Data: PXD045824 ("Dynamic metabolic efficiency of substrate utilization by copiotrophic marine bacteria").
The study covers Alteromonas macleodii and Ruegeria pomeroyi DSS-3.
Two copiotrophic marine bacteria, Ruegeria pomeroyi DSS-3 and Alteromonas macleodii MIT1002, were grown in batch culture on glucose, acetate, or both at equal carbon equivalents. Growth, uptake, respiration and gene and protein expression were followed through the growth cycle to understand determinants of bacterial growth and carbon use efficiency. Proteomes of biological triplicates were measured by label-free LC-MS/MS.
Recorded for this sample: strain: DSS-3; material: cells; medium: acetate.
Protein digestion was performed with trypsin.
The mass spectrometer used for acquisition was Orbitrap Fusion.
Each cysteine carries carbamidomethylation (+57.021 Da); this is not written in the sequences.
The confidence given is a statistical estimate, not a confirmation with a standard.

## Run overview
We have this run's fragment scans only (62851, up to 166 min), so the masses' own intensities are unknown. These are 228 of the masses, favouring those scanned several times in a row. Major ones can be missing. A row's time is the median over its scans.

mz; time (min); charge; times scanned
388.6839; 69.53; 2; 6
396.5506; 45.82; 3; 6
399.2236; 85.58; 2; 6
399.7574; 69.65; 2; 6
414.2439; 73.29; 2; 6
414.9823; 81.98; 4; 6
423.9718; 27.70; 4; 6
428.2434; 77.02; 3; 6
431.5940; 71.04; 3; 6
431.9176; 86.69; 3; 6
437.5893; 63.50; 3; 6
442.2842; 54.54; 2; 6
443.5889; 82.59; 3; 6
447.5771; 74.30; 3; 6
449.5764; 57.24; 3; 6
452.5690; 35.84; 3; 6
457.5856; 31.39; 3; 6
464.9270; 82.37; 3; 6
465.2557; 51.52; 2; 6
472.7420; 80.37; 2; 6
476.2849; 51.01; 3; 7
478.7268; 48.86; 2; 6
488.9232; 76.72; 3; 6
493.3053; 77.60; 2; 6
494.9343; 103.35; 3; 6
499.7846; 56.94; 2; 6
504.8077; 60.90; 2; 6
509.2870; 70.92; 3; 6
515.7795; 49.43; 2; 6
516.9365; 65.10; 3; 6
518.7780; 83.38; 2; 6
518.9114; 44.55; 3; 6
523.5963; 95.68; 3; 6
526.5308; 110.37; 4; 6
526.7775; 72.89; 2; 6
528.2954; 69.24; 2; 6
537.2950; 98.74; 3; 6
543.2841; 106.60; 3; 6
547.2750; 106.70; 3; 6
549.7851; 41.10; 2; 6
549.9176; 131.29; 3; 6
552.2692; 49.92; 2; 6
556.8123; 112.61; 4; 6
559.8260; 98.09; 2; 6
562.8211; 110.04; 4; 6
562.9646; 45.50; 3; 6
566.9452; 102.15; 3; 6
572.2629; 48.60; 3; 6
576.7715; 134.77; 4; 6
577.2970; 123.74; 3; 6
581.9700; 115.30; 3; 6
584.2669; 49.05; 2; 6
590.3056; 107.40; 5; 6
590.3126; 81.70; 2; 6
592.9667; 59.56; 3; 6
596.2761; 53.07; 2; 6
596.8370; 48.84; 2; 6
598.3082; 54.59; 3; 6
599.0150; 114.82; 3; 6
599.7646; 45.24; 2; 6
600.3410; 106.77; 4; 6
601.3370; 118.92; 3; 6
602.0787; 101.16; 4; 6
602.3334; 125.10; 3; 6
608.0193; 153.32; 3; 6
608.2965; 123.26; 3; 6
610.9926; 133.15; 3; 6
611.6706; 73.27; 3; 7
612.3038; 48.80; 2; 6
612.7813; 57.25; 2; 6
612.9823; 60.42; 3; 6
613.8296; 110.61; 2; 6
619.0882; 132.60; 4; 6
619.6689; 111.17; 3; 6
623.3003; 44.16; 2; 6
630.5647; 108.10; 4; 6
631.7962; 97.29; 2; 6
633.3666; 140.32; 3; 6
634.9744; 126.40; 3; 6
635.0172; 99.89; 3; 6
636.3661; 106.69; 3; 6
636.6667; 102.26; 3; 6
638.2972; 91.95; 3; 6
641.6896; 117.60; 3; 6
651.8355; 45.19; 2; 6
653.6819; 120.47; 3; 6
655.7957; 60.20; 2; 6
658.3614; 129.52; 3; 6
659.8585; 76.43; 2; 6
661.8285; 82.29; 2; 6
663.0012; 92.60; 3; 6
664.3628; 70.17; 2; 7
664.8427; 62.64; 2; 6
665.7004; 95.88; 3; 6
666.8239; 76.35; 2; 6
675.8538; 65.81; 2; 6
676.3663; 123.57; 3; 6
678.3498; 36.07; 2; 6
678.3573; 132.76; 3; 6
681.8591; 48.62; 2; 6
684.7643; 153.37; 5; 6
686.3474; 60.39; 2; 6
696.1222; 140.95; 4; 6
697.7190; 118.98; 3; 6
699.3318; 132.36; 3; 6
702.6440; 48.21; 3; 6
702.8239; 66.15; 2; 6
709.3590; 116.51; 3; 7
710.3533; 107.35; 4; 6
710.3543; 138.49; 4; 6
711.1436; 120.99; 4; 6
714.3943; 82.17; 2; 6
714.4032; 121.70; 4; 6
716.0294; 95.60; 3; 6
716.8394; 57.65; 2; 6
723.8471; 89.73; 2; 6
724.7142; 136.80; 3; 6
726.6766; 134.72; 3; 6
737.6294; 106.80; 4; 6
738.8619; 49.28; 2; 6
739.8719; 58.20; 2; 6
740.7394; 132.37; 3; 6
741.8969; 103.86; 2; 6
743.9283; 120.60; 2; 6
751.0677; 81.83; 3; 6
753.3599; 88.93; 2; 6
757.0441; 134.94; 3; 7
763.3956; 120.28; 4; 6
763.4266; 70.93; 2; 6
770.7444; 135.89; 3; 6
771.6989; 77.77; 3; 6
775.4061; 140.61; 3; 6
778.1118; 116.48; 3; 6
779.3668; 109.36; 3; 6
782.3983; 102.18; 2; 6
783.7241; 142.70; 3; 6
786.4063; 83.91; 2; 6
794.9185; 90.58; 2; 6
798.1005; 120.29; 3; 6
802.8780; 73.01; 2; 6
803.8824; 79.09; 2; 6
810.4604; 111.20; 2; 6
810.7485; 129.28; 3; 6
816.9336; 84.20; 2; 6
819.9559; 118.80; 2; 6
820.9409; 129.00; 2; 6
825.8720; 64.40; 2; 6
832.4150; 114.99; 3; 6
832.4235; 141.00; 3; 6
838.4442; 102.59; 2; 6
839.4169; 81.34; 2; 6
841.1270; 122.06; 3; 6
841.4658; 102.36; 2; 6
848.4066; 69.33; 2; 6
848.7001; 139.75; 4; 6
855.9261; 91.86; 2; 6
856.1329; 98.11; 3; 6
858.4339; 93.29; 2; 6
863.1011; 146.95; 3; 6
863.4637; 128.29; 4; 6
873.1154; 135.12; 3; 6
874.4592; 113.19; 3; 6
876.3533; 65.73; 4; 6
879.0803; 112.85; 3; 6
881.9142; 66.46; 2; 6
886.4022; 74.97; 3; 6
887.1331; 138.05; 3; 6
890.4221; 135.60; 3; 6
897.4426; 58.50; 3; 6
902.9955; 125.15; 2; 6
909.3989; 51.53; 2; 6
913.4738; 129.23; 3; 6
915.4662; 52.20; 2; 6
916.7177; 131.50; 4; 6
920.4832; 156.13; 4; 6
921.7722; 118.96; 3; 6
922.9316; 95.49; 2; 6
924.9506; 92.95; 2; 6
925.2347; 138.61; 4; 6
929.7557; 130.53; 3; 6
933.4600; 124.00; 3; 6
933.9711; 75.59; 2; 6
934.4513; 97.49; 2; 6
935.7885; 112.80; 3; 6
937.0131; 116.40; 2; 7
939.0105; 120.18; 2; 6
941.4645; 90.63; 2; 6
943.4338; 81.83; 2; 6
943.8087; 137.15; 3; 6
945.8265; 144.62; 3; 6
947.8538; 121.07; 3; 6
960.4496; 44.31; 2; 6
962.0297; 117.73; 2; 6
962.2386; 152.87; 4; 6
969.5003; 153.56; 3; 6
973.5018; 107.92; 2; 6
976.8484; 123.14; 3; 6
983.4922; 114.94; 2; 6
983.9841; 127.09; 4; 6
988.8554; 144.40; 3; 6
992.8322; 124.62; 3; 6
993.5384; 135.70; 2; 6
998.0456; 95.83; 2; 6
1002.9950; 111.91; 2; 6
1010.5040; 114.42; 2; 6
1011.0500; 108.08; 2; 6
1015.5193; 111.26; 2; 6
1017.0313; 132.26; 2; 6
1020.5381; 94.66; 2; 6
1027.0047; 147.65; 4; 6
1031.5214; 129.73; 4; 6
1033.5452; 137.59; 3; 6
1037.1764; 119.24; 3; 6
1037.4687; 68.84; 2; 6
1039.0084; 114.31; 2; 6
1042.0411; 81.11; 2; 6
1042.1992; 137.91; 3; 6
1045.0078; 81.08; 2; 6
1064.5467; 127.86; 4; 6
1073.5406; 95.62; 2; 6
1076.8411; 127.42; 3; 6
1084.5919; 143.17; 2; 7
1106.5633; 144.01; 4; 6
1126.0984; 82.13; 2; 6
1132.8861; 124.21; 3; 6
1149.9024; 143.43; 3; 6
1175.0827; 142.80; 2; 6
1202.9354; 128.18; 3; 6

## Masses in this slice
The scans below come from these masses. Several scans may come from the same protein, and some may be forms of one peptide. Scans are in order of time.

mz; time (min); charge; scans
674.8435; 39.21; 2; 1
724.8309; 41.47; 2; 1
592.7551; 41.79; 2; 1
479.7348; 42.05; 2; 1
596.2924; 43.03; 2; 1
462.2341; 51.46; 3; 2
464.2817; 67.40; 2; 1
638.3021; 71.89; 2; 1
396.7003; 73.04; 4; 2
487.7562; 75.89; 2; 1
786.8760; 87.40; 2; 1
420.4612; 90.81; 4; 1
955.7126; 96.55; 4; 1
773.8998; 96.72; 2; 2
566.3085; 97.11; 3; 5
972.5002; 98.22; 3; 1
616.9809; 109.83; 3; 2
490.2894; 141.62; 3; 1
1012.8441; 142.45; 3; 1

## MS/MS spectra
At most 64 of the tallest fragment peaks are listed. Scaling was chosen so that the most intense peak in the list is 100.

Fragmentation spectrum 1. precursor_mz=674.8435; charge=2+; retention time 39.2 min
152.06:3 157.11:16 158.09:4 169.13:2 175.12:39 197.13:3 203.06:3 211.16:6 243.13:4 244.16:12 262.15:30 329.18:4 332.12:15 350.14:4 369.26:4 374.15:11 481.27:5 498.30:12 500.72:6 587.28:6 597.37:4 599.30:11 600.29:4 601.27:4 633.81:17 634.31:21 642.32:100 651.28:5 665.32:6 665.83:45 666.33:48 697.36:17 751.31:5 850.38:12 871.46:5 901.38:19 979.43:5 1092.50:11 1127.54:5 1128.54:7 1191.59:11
Peptide call: RVIEVGCGNSTR via the M+1 peak
ID confidence: 0.99
Protein: Methyltransferase domain-containing protein (SPO2208, Q5LRC1)
Peak annotations: 157.11 = y1-H2O | 158.09 = y1-NH3 | 175.12 = y1 | 369.26 = b3 | 481.27 = b4-NH3 | 498.30 = b4 | 587.28 = b11 2+ | 597.37 = b5 | 665.83 = parent-NH3 2+ | 666.33 = parent-NH3 2+ M+1 | 751.31 = y7 | 850.38 = y8 | 871.46 = b8 | 979.43 = y9 | 1092.50 = y10 | 1191.59 = y11

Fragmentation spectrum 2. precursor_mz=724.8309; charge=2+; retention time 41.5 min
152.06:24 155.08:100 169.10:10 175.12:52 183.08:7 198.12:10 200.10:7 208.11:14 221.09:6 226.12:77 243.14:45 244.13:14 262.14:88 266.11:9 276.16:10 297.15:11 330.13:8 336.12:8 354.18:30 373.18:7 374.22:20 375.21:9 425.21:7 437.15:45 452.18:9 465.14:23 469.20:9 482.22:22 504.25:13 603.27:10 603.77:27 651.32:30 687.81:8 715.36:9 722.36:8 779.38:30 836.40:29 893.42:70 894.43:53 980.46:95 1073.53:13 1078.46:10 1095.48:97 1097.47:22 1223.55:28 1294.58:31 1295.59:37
Peptide call: GPAQDSGGGAFNNTR
ID confidence: 0.99
Protein: Non-ribosomal peptide synthase (SPO0849, Q5LV53)
Peak annotations: 155.08 = b2 | 169.10 = internal PA | 175.12 = y1 | 198.12 = a3 | 200.10 = internal AQ | 208.11 = b3-H2O | 226.12 = b3 | 276.16 = y2 | 297.15 = internal PAQ | 354.18 = b4 | 373.18 = y3-NH3 | 452.18 = b5-NH3 | 469.20 = b5 | 482.22 = y10-NH3 2+ | 504.25 = y4 | 603.27 = y12-H2O 2+ | 603.77 = y12-NH3 2+ | 651.32 = y5 | 687.81 = y14-NH3 2+ | 722.36 = y6 | 779.38 = y7 | 836.40 = y8 | 893.42 = y9 | 980.46 = y10 | 1078.46 = y11-NH3 | 1095.48 = y11 | 1223.55 = y12 | 1294.58 = y13 | 1295.59 = y13 M+1

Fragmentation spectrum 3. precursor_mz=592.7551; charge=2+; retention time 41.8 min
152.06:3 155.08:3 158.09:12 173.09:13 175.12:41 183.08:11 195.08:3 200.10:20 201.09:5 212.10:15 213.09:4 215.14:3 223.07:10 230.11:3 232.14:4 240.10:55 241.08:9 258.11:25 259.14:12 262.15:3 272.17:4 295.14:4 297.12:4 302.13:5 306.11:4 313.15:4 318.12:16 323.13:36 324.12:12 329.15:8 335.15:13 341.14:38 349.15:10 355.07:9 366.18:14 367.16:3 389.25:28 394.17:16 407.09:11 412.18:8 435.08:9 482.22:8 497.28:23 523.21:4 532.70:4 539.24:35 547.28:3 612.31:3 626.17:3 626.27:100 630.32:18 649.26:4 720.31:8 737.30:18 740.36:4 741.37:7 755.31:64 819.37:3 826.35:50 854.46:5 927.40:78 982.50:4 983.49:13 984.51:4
Peptide call: EQTAESGFCR
ID confidence: 0.99
Protein: Non-ribosomal peptide synthase (SPO0849, Q5LV53)
Peak annotations: 155.08 = internal TA-H2O | 158.09 = y1-NH3 | 173.09 = internal TA | 175.12 = y1 | 183.08 = internal AE-H2O | 201.09 = internal AE | 230.11 = a2 | 240.10 = b2-H2O | 241.08 = b2-NH3 | 258.11 = b2 | 302.13 = internal TAE | 318.12 = y2-NH3 | 335.15 = y2 | 341.14 = b3-H2O | 412.18 = b4-H2O | 482.22 = y3 | 539.24 = y4 | 626.27 = y5 | 737.30 = y6-H2O | 755.31 = y6 | 826.35 = y7 | 927.40 = y8
Probable co-eluting peptide: AQELQDGPAPR, charge 2, m/z 591.30; its peaks: 200.10 = b2 | 272.17 = y2 | 329.15 = b3 | 497.28 = y5 | 612.31 = y6 | 740.36 = y7 | 982.50 = y9

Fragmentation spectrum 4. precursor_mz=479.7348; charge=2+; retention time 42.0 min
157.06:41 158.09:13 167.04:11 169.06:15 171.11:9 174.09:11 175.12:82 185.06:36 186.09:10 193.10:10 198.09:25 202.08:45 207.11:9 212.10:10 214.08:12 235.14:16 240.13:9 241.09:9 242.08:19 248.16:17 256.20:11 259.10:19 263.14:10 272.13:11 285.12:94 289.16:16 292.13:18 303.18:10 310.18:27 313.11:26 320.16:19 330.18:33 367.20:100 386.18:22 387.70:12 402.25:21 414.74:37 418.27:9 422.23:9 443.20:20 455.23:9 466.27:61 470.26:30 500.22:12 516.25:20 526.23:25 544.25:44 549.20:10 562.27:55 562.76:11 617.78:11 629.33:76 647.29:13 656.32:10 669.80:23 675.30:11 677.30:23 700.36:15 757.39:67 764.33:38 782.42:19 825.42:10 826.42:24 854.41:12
Peptide call: SNGAYVGYK
ID confidence: 0.99
Protein: Replication-associated recombination protein A (SPO0515, Q5LW28)
Peak annotations: 174.09 = a2 | 185.06 = b2-NH3 | 202.08 = b2 | 241.09 = b3-H2O | 242.08 = b3-NH3 | 259.10 = b3 | 292.13 = internal GAY | 310.18 = y2 | 313.11 = b4-NH3 | 320.16 = internal YVG | 367.20 = y3 | 466.27 = y4 | 629.33 = y5 | 700.36 = y6 | 757.39 = y7 | 854.41 = y8-NH3
Probable co-eluting peptide: RNDGTMSDCLNR, charge 3, m/z 480.21; its peaks: 175.12 = y1 | 289.16 = y2 | 386.18 = b3 | 402.25 = y3 | 443.20 = b4 | 544.25 = b5 | 677.30 = y5 | 764.33 = y6

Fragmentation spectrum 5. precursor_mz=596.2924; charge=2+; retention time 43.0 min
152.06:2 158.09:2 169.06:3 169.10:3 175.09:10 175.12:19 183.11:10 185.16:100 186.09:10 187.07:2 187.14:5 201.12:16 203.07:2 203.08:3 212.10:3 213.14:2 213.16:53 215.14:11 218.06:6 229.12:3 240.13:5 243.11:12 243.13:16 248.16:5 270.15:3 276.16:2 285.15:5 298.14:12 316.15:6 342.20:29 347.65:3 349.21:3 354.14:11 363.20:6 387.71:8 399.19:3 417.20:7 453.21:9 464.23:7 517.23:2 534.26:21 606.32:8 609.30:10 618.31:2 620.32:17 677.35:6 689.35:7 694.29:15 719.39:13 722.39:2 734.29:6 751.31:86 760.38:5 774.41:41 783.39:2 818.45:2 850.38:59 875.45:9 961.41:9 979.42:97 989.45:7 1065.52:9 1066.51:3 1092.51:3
Peptide call: VIEVGCGNSTR
ID confidence: 0.99
Protein: Methyltransferase domain-containing protein (SPO2208, Q5LRC1)
Peak annotations: 158.09 = y1-NH3 | 175.12 = y1 | 185.16 = a2 | 201.12 = internal EV-CO | 213.16 = b2 | 215.14 = internal IE-CO | 218.06 = internal GC | 229.12 = internal EV | 243.13 = internal IE | 276.16 = y2 | 342.20 = b3 | 347.65 = y6 2+ | 363.20 = y3 | 517.23 = y5-NH3 | 534.26 = y5 | 694.29 = y6 | 734.29 = y7-NH3 | 751.31 = y7 | 850.38 = y8 | 961.41 = y9-H2O | 979.42 = y9 | 1092.51 = y10
Probable co-eluting peptide: EGGQVVGVDTTK, charge 2, m/z 595.30; its peaks: 187.07 = b2 | 248.16 = y2 | 349.21 = y3 | 464.23 = y4 | 620.32 = y6 | 719.39 = y7

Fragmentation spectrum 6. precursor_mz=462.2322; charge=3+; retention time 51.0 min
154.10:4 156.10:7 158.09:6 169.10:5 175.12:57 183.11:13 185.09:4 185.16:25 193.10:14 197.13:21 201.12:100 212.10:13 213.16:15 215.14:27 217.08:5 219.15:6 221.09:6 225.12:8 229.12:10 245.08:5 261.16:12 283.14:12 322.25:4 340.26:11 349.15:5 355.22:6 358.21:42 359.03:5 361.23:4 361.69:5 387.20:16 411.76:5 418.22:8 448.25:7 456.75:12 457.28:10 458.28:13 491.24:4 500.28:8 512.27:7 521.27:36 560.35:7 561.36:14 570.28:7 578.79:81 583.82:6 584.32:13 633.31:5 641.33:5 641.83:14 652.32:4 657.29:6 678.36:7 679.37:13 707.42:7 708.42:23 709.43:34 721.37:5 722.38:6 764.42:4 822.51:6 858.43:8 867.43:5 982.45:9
Peptide call: DLDEQQRLPDR
ID confidence: 0.99
Protein: Non-ribosomal peptide synthase (SPO0849, Q5LV53)
Peak annotations: 158.09 = y1-NH3 | 175.12 = y1 | 201.12 = a2 | 217.08 = internal DE-CO | 229.12 = b2 | 245.08 = internal DE | 387.20 = y3 | 456.75 = y7 2+ | 491.24 = b8-NH3 2+ | 500.28 = y4 | 512.27 = y8-H2O 2+ | 521.27 = y8 2+ | 570.28 = y9-NH3 2+ | 578.79 = y9 2+

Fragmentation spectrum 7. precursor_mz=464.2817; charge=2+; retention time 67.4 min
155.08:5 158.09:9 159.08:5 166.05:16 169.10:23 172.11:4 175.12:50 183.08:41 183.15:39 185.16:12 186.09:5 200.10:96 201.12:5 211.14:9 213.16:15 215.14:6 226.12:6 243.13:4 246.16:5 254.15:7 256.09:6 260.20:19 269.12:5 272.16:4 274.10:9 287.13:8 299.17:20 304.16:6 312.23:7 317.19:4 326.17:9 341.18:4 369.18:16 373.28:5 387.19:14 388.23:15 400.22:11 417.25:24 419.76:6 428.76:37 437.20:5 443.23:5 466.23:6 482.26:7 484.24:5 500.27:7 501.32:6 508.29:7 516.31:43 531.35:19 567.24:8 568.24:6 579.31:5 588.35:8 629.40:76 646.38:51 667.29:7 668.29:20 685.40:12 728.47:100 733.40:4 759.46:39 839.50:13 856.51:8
Peptide call: AQVLVLER
ID confidence: 0.90
Protein: Replication-associated recombination protein A (SPO0515, Q5LW28)
Peak annotations: 158.09 = y1-NH3 | 172.11 = a2 | 175.12 = y1 | 183.08 = b2-NH3 | 185.16 = internal VL-CO | 200.10 = b2 | 213.16 = internal VL | 215.14 = internal LE-CO | 243.13 = internal LE | 287.13 = y2-NH3 | 299.17 = b3 | 304.16 = y2 | 312.23 = internal VLV | 400.22 = y3-NH3 | 417.25 = y3 | 419.76 = y7-H2O 2+ | 516.31 = y4 | 629.40 = y5 | 728.47 = y6 | 839.50 = y7-NH3

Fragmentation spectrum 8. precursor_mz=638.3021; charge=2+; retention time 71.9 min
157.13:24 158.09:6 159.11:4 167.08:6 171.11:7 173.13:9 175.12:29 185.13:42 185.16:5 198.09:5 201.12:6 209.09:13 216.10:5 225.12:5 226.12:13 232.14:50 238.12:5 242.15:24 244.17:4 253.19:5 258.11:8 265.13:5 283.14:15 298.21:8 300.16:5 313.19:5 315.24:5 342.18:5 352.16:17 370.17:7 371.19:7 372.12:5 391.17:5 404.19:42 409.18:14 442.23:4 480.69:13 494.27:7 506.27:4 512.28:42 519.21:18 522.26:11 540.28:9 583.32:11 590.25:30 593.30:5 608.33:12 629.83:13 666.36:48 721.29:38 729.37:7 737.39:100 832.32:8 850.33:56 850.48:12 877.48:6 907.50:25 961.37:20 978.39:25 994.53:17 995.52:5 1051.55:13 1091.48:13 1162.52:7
Peptide call: LALQEMADGDGR
ID confidence: 0.99
Protein: Replication-associated recombination protein A (SPO0515, Q5LW28)
Peak annotations: 157.13 = a2 | 158.09 = y1-NH3 | 175.12 = y1 | 185.13 = b2 | 232.14 = y2 | 242.15 = internal LQ | 258.11 = internal QE | 298.21 = b3 | 313.19 = internal ALQ | 371.19 = internal LQE | 404.19 = y4 | 442.23 = internal ALQE | 480.69 = y9-H2O 2+ | 519.21 = y5 | 590.25 = y6 | 721.29 = y7 | 832.32 = y8-H2O | 850.33 = y8 | 961.37 = y9-NH3 | 978.39 = y9 | 1091.48 = y10 | 1162.52 = y11

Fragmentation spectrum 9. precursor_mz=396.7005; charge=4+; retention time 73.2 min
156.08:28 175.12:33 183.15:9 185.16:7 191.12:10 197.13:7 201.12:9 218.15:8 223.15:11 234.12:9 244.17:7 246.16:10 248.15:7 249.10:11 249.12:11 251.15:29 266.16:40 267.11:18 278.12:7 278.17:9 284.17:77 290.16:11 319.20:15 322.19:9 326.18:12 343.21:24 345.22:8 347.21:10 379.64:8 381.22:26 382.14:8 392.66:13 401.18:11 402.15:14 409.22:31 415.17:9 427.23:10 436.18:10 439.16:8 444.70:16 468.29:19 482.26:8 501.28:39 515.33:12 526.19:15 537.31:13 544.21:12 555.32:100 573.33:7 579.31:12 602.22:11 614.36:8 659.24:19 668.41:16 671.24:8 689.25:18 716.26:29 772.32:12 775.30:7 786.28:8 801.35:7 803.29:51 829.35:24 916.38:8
Peptide call: SGDEHYNLISALHK
ID confidence: 0.99
Protein: Replication-associated recombination protein A (SPO0515, Q5LW28)
Peak annotations: 266.16 = y2-H2O | 278.17 = y5 2+ | 284.17 = y2 | 322.19 = internal ALH | 382.14 = internal DEH | 402.15 = b7 2+ | 409.22 = internal SALH | 415.17 = internal HYN | 439.16 = internal GDEH | 468.29 = y4 | 526.19 = b5 | 537.31 = y5-H2O | 544.21 = internal EHYN | 555.32 = y5 | 668.41 = y6 | 671.24 = b6-H2O | 689.25 = b6 | 775.30 = a7 | 803.29 = b7 | 916.38 = b8

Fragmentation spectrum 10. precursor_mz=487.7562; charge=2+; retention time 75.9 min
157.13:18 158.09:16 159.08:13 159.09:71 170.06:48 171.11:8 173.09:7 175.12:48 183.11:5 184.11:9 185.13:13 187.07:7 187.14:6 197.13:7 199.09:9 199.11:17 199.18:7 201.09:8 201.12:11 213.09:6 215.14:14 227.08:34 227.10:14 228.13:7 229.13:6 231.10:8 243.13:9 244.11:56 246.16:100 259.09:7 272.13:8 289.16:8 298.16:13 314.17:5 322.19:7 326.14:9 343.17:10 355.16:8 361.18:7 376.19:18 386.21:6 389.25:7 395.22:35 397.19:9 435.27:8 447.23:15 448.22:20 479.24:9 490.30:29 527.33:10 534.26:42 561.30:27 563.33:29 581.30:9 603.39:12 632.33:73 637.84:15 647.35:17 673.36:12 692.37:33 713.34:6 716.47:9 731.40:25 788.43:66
Peptide call: WGVALSDAR
ID confidence: 0.99
Protein: Methyltransferase domain-containing protein (SPO2208, Q5LRC1)
Peak annotations: 157.13 = internal AL-CO | 158.09 = y1-NH3 | 159.08 = internal DA-CO | 159.09 = immonium W | 171.11 = internal VA | 175.12 = y1 | 183.11 = internal LS-H2O | 185.13 = internal AL | 187.07 = internal DA | 201.12 = internal LS | 228.13 = internal GVA | 229.13 = y2-NH3 | 244.11 = b2 | 246.16 = y2 | 343.17 = b3 | 361.18 = y3 | 448.22 = y4 | 479.24 = parent-NH3 2+ | 561.30 = y5 | 632.33 = y6 | 731.40 = y7 | 788.43 = y8

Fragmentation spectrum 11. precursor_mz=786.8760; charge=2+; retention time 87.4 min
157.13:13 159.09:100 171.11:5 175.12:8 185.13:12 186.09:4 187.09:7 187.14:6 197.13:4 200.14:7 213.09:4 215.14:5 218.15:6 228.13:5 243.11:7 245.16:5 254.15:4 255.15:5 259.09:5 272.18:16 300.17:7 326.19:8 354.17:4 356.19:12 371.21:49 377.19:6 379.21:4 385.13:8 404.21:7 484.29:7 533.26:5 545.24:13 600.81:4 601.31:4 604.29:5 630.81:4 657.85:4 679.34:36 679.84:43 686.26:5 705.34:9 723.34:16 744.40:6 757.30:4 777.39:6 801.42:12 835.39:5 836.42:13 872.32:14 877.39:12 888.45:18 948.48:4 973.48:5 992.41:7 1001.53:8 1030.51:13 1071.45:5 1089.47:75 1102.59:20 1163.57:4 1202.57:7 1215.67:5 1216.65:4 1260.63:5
Peptide call: AIWLPDGDTAEADAK
ID confidence: 0.90
Protein: Non-ribosomal peptide synthase (SPO0849, Q5LV53)
Peak annotations: 157.13 = a2 | 159.09 = immonium W | 185.13 = b2 | 200.14 = y2-H2O | 213.09 = internal PD | 218.15 = y2 | 272.18 = internal IW-CO | 300.17 = internal IW | 371.21 = b3 | 385.13 = internal PDGD | 404.21 = y4 | 484.29 = b4 | 533.26 = y5 | 545.24 = y11 2+ | 604.29 = y6 | 705.34 = y7 | 877.39 = y9 | 992.41 = y10 | 1071.45 = y11-H2O | 1089.47 = y11
Probable co-eluting peptide: EELGLGHLSGAEFGR, charge 2, m/z 786.39; its peaks: 175.12 = y1 | 259.09 = b2 | 379.21 = y3 | 723.34 = y7 | 836.42 = y8 | 973.48 = y9 | 1030.51 = y10

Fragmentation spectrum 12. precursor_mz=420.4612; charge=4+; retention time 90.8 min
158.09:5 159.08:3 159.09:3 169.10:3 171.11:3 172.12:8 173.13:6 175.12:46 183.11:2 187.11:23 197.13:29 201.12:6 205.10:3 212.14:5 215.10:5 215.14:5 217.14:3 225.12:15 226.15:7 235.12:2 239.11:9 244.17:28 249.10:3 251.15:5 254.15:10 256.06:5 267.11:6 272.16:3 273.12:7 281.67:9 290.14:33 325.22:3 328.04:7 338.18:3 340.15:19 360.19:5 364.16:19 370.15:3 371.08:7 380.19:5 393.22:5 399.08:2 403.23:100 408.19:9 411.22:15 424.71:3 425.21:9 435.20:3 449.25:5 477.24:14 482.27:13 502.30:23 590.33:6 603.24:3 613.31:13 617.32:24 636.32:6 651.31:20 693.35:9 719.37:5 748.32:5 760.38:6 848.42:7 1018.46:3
Peptide call: APEHIIEEFMTHPK
ID confidence: 0.90
Protein: Hydantoin racemase (SPO1461, Q5LTF3)
Peak annotations: 169.10 = b2 | 226.15 = y2-H2O | 244.17 = y2 | 435.20 = b4 | 482.27 = y4 | 613.31 = y5 | 760.38 = y6 | 1018.46 = y8

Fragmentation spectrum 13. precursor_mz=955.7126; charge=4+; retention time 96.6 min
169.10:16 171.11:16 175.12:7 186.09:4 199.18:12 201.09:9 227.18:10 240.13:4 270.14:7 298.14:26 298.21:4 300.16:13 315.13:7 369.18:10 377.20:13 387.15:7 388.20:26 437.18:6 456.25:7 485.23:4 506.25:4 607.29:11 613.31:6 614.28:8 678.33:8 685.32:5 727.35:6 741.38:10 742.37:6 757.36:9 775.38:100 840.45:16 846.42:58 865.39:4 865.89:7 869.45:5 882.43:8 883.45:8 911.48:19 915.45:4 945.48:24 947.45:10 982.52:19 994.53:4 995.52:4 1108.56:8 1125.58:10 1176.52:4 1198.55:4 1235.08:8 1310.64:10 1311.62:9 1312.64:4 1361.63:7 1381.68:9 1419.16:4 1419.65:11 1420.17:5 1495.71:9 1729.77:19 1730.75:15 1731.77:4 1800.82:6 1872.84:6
Peptide call: LIAEADQVAAPAEAGQSFDRPELDTDYVAPATETEK via the M+1 peak
ID confidence: 0.90
Protein: Non-ribosomal peptide synthase (SPO0849, Q5LV53)
Peak annotations: 169.10 = internal AP | 171.11 = internal VA | 186.09 = internal GQ | 199.18 = a2 | 201.09 = internal AE | 227.18 = b2 | 240.13 = internal AAP | 270.14 = internal PAT | 298.14 = internal PAE | 298.21 = b3 | 315.13 = internal ADQ | 369.18 = internal APAE | 377.20 = y3 | 387.15 = internal AEAD | 388.20 = y7 2+ | 506.25 = y4 | 607.29 = y5 | 613.31 = b6 | 678.33 = y6 | 741.38 = b7 | 775.38 = y7 | 840.45 = b8 | 846.42 = y8 | 911.48 = b9 | 945.48 = y9 | 982.52 = b10 | 1108.56 = y10 | 1235.08 = y22 2+ | 1361.63 = y25-H2O 2+ | 1419.16 = y26 2+ | 1419.65 = y26 2+ M+1

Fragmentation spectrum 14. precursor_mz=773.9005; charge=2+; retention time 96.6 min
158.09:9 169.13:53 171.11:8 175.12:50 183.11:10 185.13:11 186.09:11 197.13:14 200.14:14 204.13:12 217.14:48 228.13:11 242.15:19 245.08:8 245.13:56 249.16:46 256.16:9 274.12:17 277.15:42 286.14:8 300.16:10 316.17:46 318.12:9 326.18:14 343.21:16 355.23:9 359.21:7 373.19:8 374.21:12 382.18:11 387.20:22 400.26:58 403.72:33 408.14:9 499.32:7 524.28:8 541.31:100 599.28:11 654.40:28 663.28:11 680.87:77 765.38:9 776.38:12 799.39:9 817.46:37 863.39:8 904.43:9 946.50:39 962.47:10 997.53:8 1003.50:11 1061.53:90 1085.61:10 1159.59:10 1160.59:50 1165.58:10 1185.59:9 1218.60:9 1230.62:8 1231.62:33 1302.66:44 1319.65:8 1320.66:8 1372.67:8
Peptide call: ADIAGVVDRFEQAR
ID confidence: 0.90
Protein: Methyltransferase domain-containing protein (SPO2208, Q5LRC1)
Peak annotations: 158.09 = y1-NH3 | 175.12 = y1 | 300.16 = b3 | 374.21 = y3 | 680.87 = y12 2+ | 765.38 = parent-NH3 2+ | 904.43 = y7-NH3 | 1003.50 = y8-NH3 | 1159.59 = y10-NH3 | 1230.62 = y11-NH3 | 1372.67 = b13

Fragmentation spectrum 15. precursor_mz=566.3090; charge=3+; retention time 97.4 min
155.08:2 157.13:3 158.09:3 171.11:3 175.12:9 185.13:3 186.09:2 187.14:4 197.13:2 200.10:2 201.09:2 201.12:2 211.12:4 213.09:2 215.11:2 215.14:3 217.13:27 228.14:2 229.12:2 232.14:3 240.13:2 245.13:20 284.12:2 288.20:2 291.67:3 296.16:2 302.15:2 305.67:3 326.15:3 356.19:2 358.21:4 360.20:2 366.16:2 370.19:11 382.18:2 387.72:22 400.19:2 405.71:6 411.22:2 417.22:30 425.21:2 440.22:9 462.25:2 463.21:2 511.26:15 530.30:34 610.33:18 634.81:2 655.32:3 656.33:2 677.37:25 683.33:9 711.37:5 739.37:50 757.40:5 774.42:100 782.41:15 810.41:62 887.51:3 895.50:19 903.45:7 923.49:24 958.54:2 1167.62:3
Peptide call: ARPDAVEALPFLGQGR
ID confidence: 0.99
Protein: Methyltransferase domain-containing protein (SPO2208, Q5LRC1)
Peak annotations: 157.13 = internal AL-CO | 158.09 = y1-NH3 | 171.11 = internal AV | 175.12 = y1 | 185.13 = internal AL | 186.09 = internal GQ | 201.09 = internal EA | 201.12 = internal VE-CO | 211.12 = b2-NH3 | 213.09 = internal PD | 215.11 = y2-NH3 | 217.13 = internal PF-CO | 228.14 = b2 | 229.12 = internal VE | 232.14 = y2 | 245.13 = internal PF | 284.12 = internal PDA | 305.67 = b6 2+ | 356.19 = internal LGQG | 358.21 = internal LPF | 360.20 = y3 | 370.19 = b7 2+ | 387.72 = y7 2+ | 400.19 = y4-NH3 | 405.71 = b8 2+ | 411.22 = internal EALP | 417.22 = y4 | 440.22 = b4 | 462.25 = b9 2+ | 511.26 = b5 | 530.30 = y5 | 610.33 = b6 | 677.37 = y6 | 739.37 = b7 | 757.40 = y7-NH3 | 774.42 = y7 | 782.41 = a8 | 810.41 = b8 | 887.51 = y8 | 895.50 = a9 | 923.49 = b9 | 958.54 = y9 | 1167.62 = b11

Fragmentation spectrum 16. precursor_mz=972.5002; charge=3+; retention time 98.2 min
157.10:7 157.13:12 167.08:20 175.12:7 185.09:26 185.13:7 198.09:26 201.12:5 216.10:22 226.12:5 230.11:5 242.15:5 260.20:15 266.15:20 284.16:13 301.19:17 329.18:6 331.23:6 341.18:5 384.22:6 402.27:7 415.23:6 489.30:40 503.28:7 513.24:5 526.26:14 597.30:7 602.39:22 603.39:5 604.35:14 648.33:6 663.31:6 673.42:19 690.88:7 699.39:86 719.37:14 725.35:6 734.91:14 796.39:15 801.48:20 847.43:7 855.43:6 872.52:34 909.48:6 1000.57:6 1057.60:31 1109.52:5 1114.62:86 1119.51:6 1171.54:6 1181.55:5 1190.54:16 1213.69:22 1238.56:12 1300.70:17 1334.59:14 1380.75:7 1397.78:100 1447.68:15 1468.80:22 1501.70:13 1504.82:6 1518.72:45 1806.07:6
Peptide call: GSAINNDGADKAGYLAPSVGGQAQAISAALK
ID confidence: 0.99
Protein: Non-ribosomal peptide synthase (SPO0849, Q5LV53)
Peak annotations: 157.10 = internal VG | 157.13 = internal AI-CO | 167.08 = internal PS-H2O | 185.09 = internal PS | 185.13 = internal AI | 198.09 = b3-H2O | 201.12 = internal IS | 216.10 = b3 | 230.11 = internal SAA | 260.20 = y2 | 266.15 = internal PSV-H2O | 284.16 = internal PSV | 301.19 = a4 | 329.18 = b4 | 331.23 = y3 | 341.18 = internal PSVG | 384.22 = internal AQAI | 402.27 = y4 | 489.30 = y5 | 513.24 = b11-H2O 2+ | 526.26 = internal PSVGGQ | 602.39 = y6 | 673.42 = y7 | 690.88 = y15-NH3 2+ | 699.39 = y15 2+ | 734.91 = y16 2+ | 801.48 = y8 | 872.52 = y9 | 1000.57 = y10 | 1057.60 = y11 | 1114.62 = y12 | 1171.54 = b13 | 1213.69 = y13 | 1300.70 = y14 | 1334.59 = b14 | 1380.75 = y15-NH3 | 1397.78 = y15 | 1447.68 = b15 | 1468.80 = y16 | 1501.70 = b16-NH3 | 1518.72 = b16

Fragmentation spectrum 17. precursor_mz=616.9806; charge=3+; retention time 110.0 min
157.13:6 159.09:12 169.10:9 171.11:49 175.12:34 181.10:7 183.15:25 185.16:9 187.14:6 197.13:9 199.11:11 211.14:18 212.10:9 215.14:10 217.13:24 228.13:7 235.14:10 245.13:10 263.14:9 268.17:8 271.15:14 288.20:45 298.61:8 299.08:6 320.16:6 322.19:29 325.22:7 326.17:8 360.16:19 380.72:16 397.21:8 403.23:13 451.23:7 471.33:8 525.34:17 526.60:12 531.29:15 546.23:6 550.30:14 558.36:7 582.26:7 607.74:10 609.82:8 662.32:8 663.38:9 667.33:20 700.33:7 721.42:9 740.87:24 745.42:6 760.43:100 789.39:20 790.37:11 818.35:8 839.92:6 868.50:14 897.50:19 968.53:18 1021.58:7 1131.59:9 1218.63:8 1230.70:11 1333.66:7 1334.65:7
Peptide call: GITPFDSYAHPLVEFR
ID confidence: 0.99
Protein: Hydantoin racemase (SPO1461, Q5LTF3)
Peak annotations: 171.11 = b2 | 175.12 = y1 | 181.10 = internal TP-H2O | 183.15 = internal PL-CO | 187.14 = internal IT-CO | 197.13 = internal IT-H2O | 199.11 = internal TP | 211.14 = internal PL | 215.14 = internal IT | 217.13 = internal PF-CO | 245.13 = internal PF | 322.19 = y2 | 360.16 = internal PFD | 380.72 = y6 2+ | 451.23 = y3 | 526.60 = y13 3+ | 550.30 = y4 | 609.82 = y10 2+ | 663.38 = y5 | 667.33 = y11 2+ | 700.33 = b7-H2O | 740.87 = y12 2+ | 760.43 = y6 | 789.39 = y13 2+ | 839.92 = y14 2+ | 897.50 = y7 | 968.53 = y8 | 1131.59 = y9 | 1218.63 = y10 | 1333.66 = y11

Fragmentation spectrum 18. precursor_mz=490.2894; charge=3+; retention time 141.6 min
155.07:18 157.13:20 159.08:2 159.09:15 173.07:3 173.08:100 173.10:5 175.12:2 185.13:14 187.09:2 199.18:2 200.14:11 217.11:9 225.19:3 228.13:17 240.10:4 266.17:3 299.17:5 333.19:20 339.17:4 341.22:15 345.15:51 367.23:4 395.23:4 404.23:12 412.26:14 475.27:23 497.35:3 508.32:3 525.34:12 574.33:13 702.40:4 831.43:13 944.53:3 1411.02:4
Peptide call: ALLNLIEQVAAWK
ID confidence: 0.99
Protein: Replication-associated recombination protein A (SPO0515, Q5LW28)
Peak annotations: 157.13 = a2 | 159.09 = immonium W | 185.13 = b2 | 299.17 = internal QVA | 333.19 = y2 | 341.22 = internal LLN | 395.23 = b4-NH3 | 404.23 = y3 | 412.26 = b4 | 475.27 = y4 | 497.35 = a5 | 508.32 = b5-NH3 | 525.34 = b5 | 574.33 = y5 | 702.40 = y6 | 831.43 = y7 | 944.53 = y8

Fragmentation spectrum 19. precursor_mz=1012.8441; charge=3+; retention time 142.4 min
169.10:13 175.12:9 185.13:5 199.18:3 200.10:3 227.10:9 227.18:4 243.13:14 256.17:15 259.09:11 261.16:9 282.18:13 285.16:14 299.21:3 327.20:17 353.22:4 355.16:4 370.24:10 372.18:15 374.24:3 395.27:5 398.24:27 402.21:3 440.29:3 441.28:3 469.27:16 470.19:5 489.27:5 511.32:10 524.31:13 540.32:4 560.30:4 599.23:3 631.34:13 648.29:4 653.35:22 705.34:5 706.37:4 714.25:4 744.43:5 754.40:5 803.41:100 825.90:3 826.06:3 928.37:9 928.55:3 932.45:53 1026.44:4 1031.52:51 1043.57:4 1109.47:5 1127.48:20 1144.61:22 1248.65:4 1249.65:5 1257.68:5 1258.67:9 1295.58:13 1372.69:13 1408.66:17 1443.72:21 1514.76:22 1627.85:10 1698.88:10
Peptide call: GAAPEQDEDLTPALLEELLVEPGNAFAAR
ID confidence: 0.90
Protein: Non-ribosomal peptide synthase (SPO0849, Q5LV53)
Peak annotations: 169.10 = internal AP | 175.12 = y1 | 199.18 = internal LL-CO | 200.10 = b3 | 227.10 = internal PE | 227.18 = internal LL | 243.13 = internal LE | 259.09 = internal EE | 282.18 = internal PAL | 355.16 = internal PEQ | 372.18 = internal LEE | 395.27 = internal PALL | 402.21 = y8 2+ | 470.19 = internal PEQD | 524.31 = internal PALLE | 653.35 = internal PALLEE | 706.37 = y7 | 714.25 = internal PEQDED | 803.41 = y8 | 932.45 = y9 | 1026.44 = b10 | 1031.52 = y10 | 1109.47 = b11-H2O | 1127.48 = b11 | 1144.61 = y11 | 1257.68 = y12 | 1295.58 = b13 | 1408.66 = b14
Probable co-eluting peptide: IAAAALAADDVDALLAADLGGK, charge 2, m/z 1013.05; its peaks: 185.13 = b2 | 256.17 = b3 | 261.16 = y3 | 327.20 = b4 | 374.24 = y4 | 398.24 = b5 | 489.27 = y5 | 511.32 = b6 | 560.30 = y6 | 631.34 = y7 | 744.43 = y8 | 928.55 = y10 | 1043.57 = y11 | 1372.69 = y14 | 1443.72 = y15 | 1514.76 = y16 | 1627.85 = y17 | 1698.88 = y18

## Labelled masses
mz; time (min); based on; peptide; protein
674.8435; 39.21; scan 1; RVIEVGCGNSTR via the M+1 peak; Methyltransferase domain-containing protein (Q5LRC1)
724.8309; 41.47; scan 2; GPAQDSGGGAFNNTR; Non-ribosomal peptide synthase (Q5LV53)
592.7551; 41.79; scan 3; EQTAESGFCR; Non-ribosomal peptide synthase (Q5LV53)
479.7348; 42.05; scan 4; SNGAYVGYK; Replication-associated recombination protein A (Q5LW28)
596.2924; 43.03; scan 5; VIEVGCGNSTR; Methyltransferase domain-containing protein (Q5LRC1)
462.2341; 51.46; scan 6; DLDEQQRLPDR; Non-ribosomal peptide synthase (Q5LV53)
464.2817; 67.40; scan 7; AQVLVLER; Replication-associated recombination protein A (Q5LW28)
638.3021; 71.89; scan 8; LALQEMADGDGR; Replication-associated recombination protein A (Q5LW28)
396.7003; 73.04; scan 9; SGDEHYNLISALHK; Replication-associated recombination protein A (Q5LW28)
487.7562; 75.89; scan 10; WGVALSDAR; Methyltransferase domain-containing protein (Q5LRC1)
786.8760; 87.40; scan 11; AIWLPDGDTAEADAK; Non-ribosomal peptide synthase (Q5LV53)
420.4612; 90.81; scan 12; APEHIIEEFMTHPK; Hydantoin racemase (Q5LTF3)
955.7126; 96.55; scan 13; LIAEADQVAAPAEAGQSFDRPELDTDYVAPATETEK via the M+1 peak; Non-ribosomal peptide synthase (Q5LV53)
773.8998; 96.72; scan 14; ADIAGVVDRFEQAR; Methyltransferase domain-containing protein (Q5LRC1)
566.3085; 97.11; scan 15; ARPDAVEALPFLGQGR; Methyltransferase domain-containing protein (Q5LRC1)
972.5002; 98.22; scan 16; GSAINNDGADKAGYLAPSVGGQAQAISAALK; Non-ribosomal peptide synthase (Q5LV53)
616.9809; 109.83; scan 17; GITPFDSYAHPLVEFR; Hydantoin racemase (Q5LTF3)
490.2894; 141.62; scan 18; ALLNLIEQVAAWK; Replication-associated recombination protein A (Q5LW28)
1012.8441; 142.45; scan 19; GAAPEQDEDLTPALLEELLVEPGNAFAAR; Non-ribosomal peptide synthase (Q5LV53)

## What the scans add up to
- Scans 1, 5, 10, 14 and 15: 5 peptides of Methyltransferase domain-containing protein (SPO2208, Q5LRC1). These scans cover residues 16-24, 111-122, 146-159 and 257-272 of its 281 residues.
- Scans 2, 3, 6, 11, 13, 16 and 19: 7 peptides of Non-ribosomal peptide synthase (SPO0849, Q5LV53). These scans cover residues 275-305, 341-350, 582-596, 996-1006, 1115-1143, 1741-1776 and 2024-2038 of its 2141 residues.
- Scans 4, 7, 8, 9 and 18: 5 peptides of Replication-associated recombination protein A (SPO0515, Q5LW28). These scans cover residues 162-169, 198-222, 246-259 and 341-349 of its 438 residues.
- Scans 12 and 17: 2 peptides of Hydantoin racemase (SPO1461, Q5LTF3). These scans cover residues 49-64 and 252-265 of its 267 residues.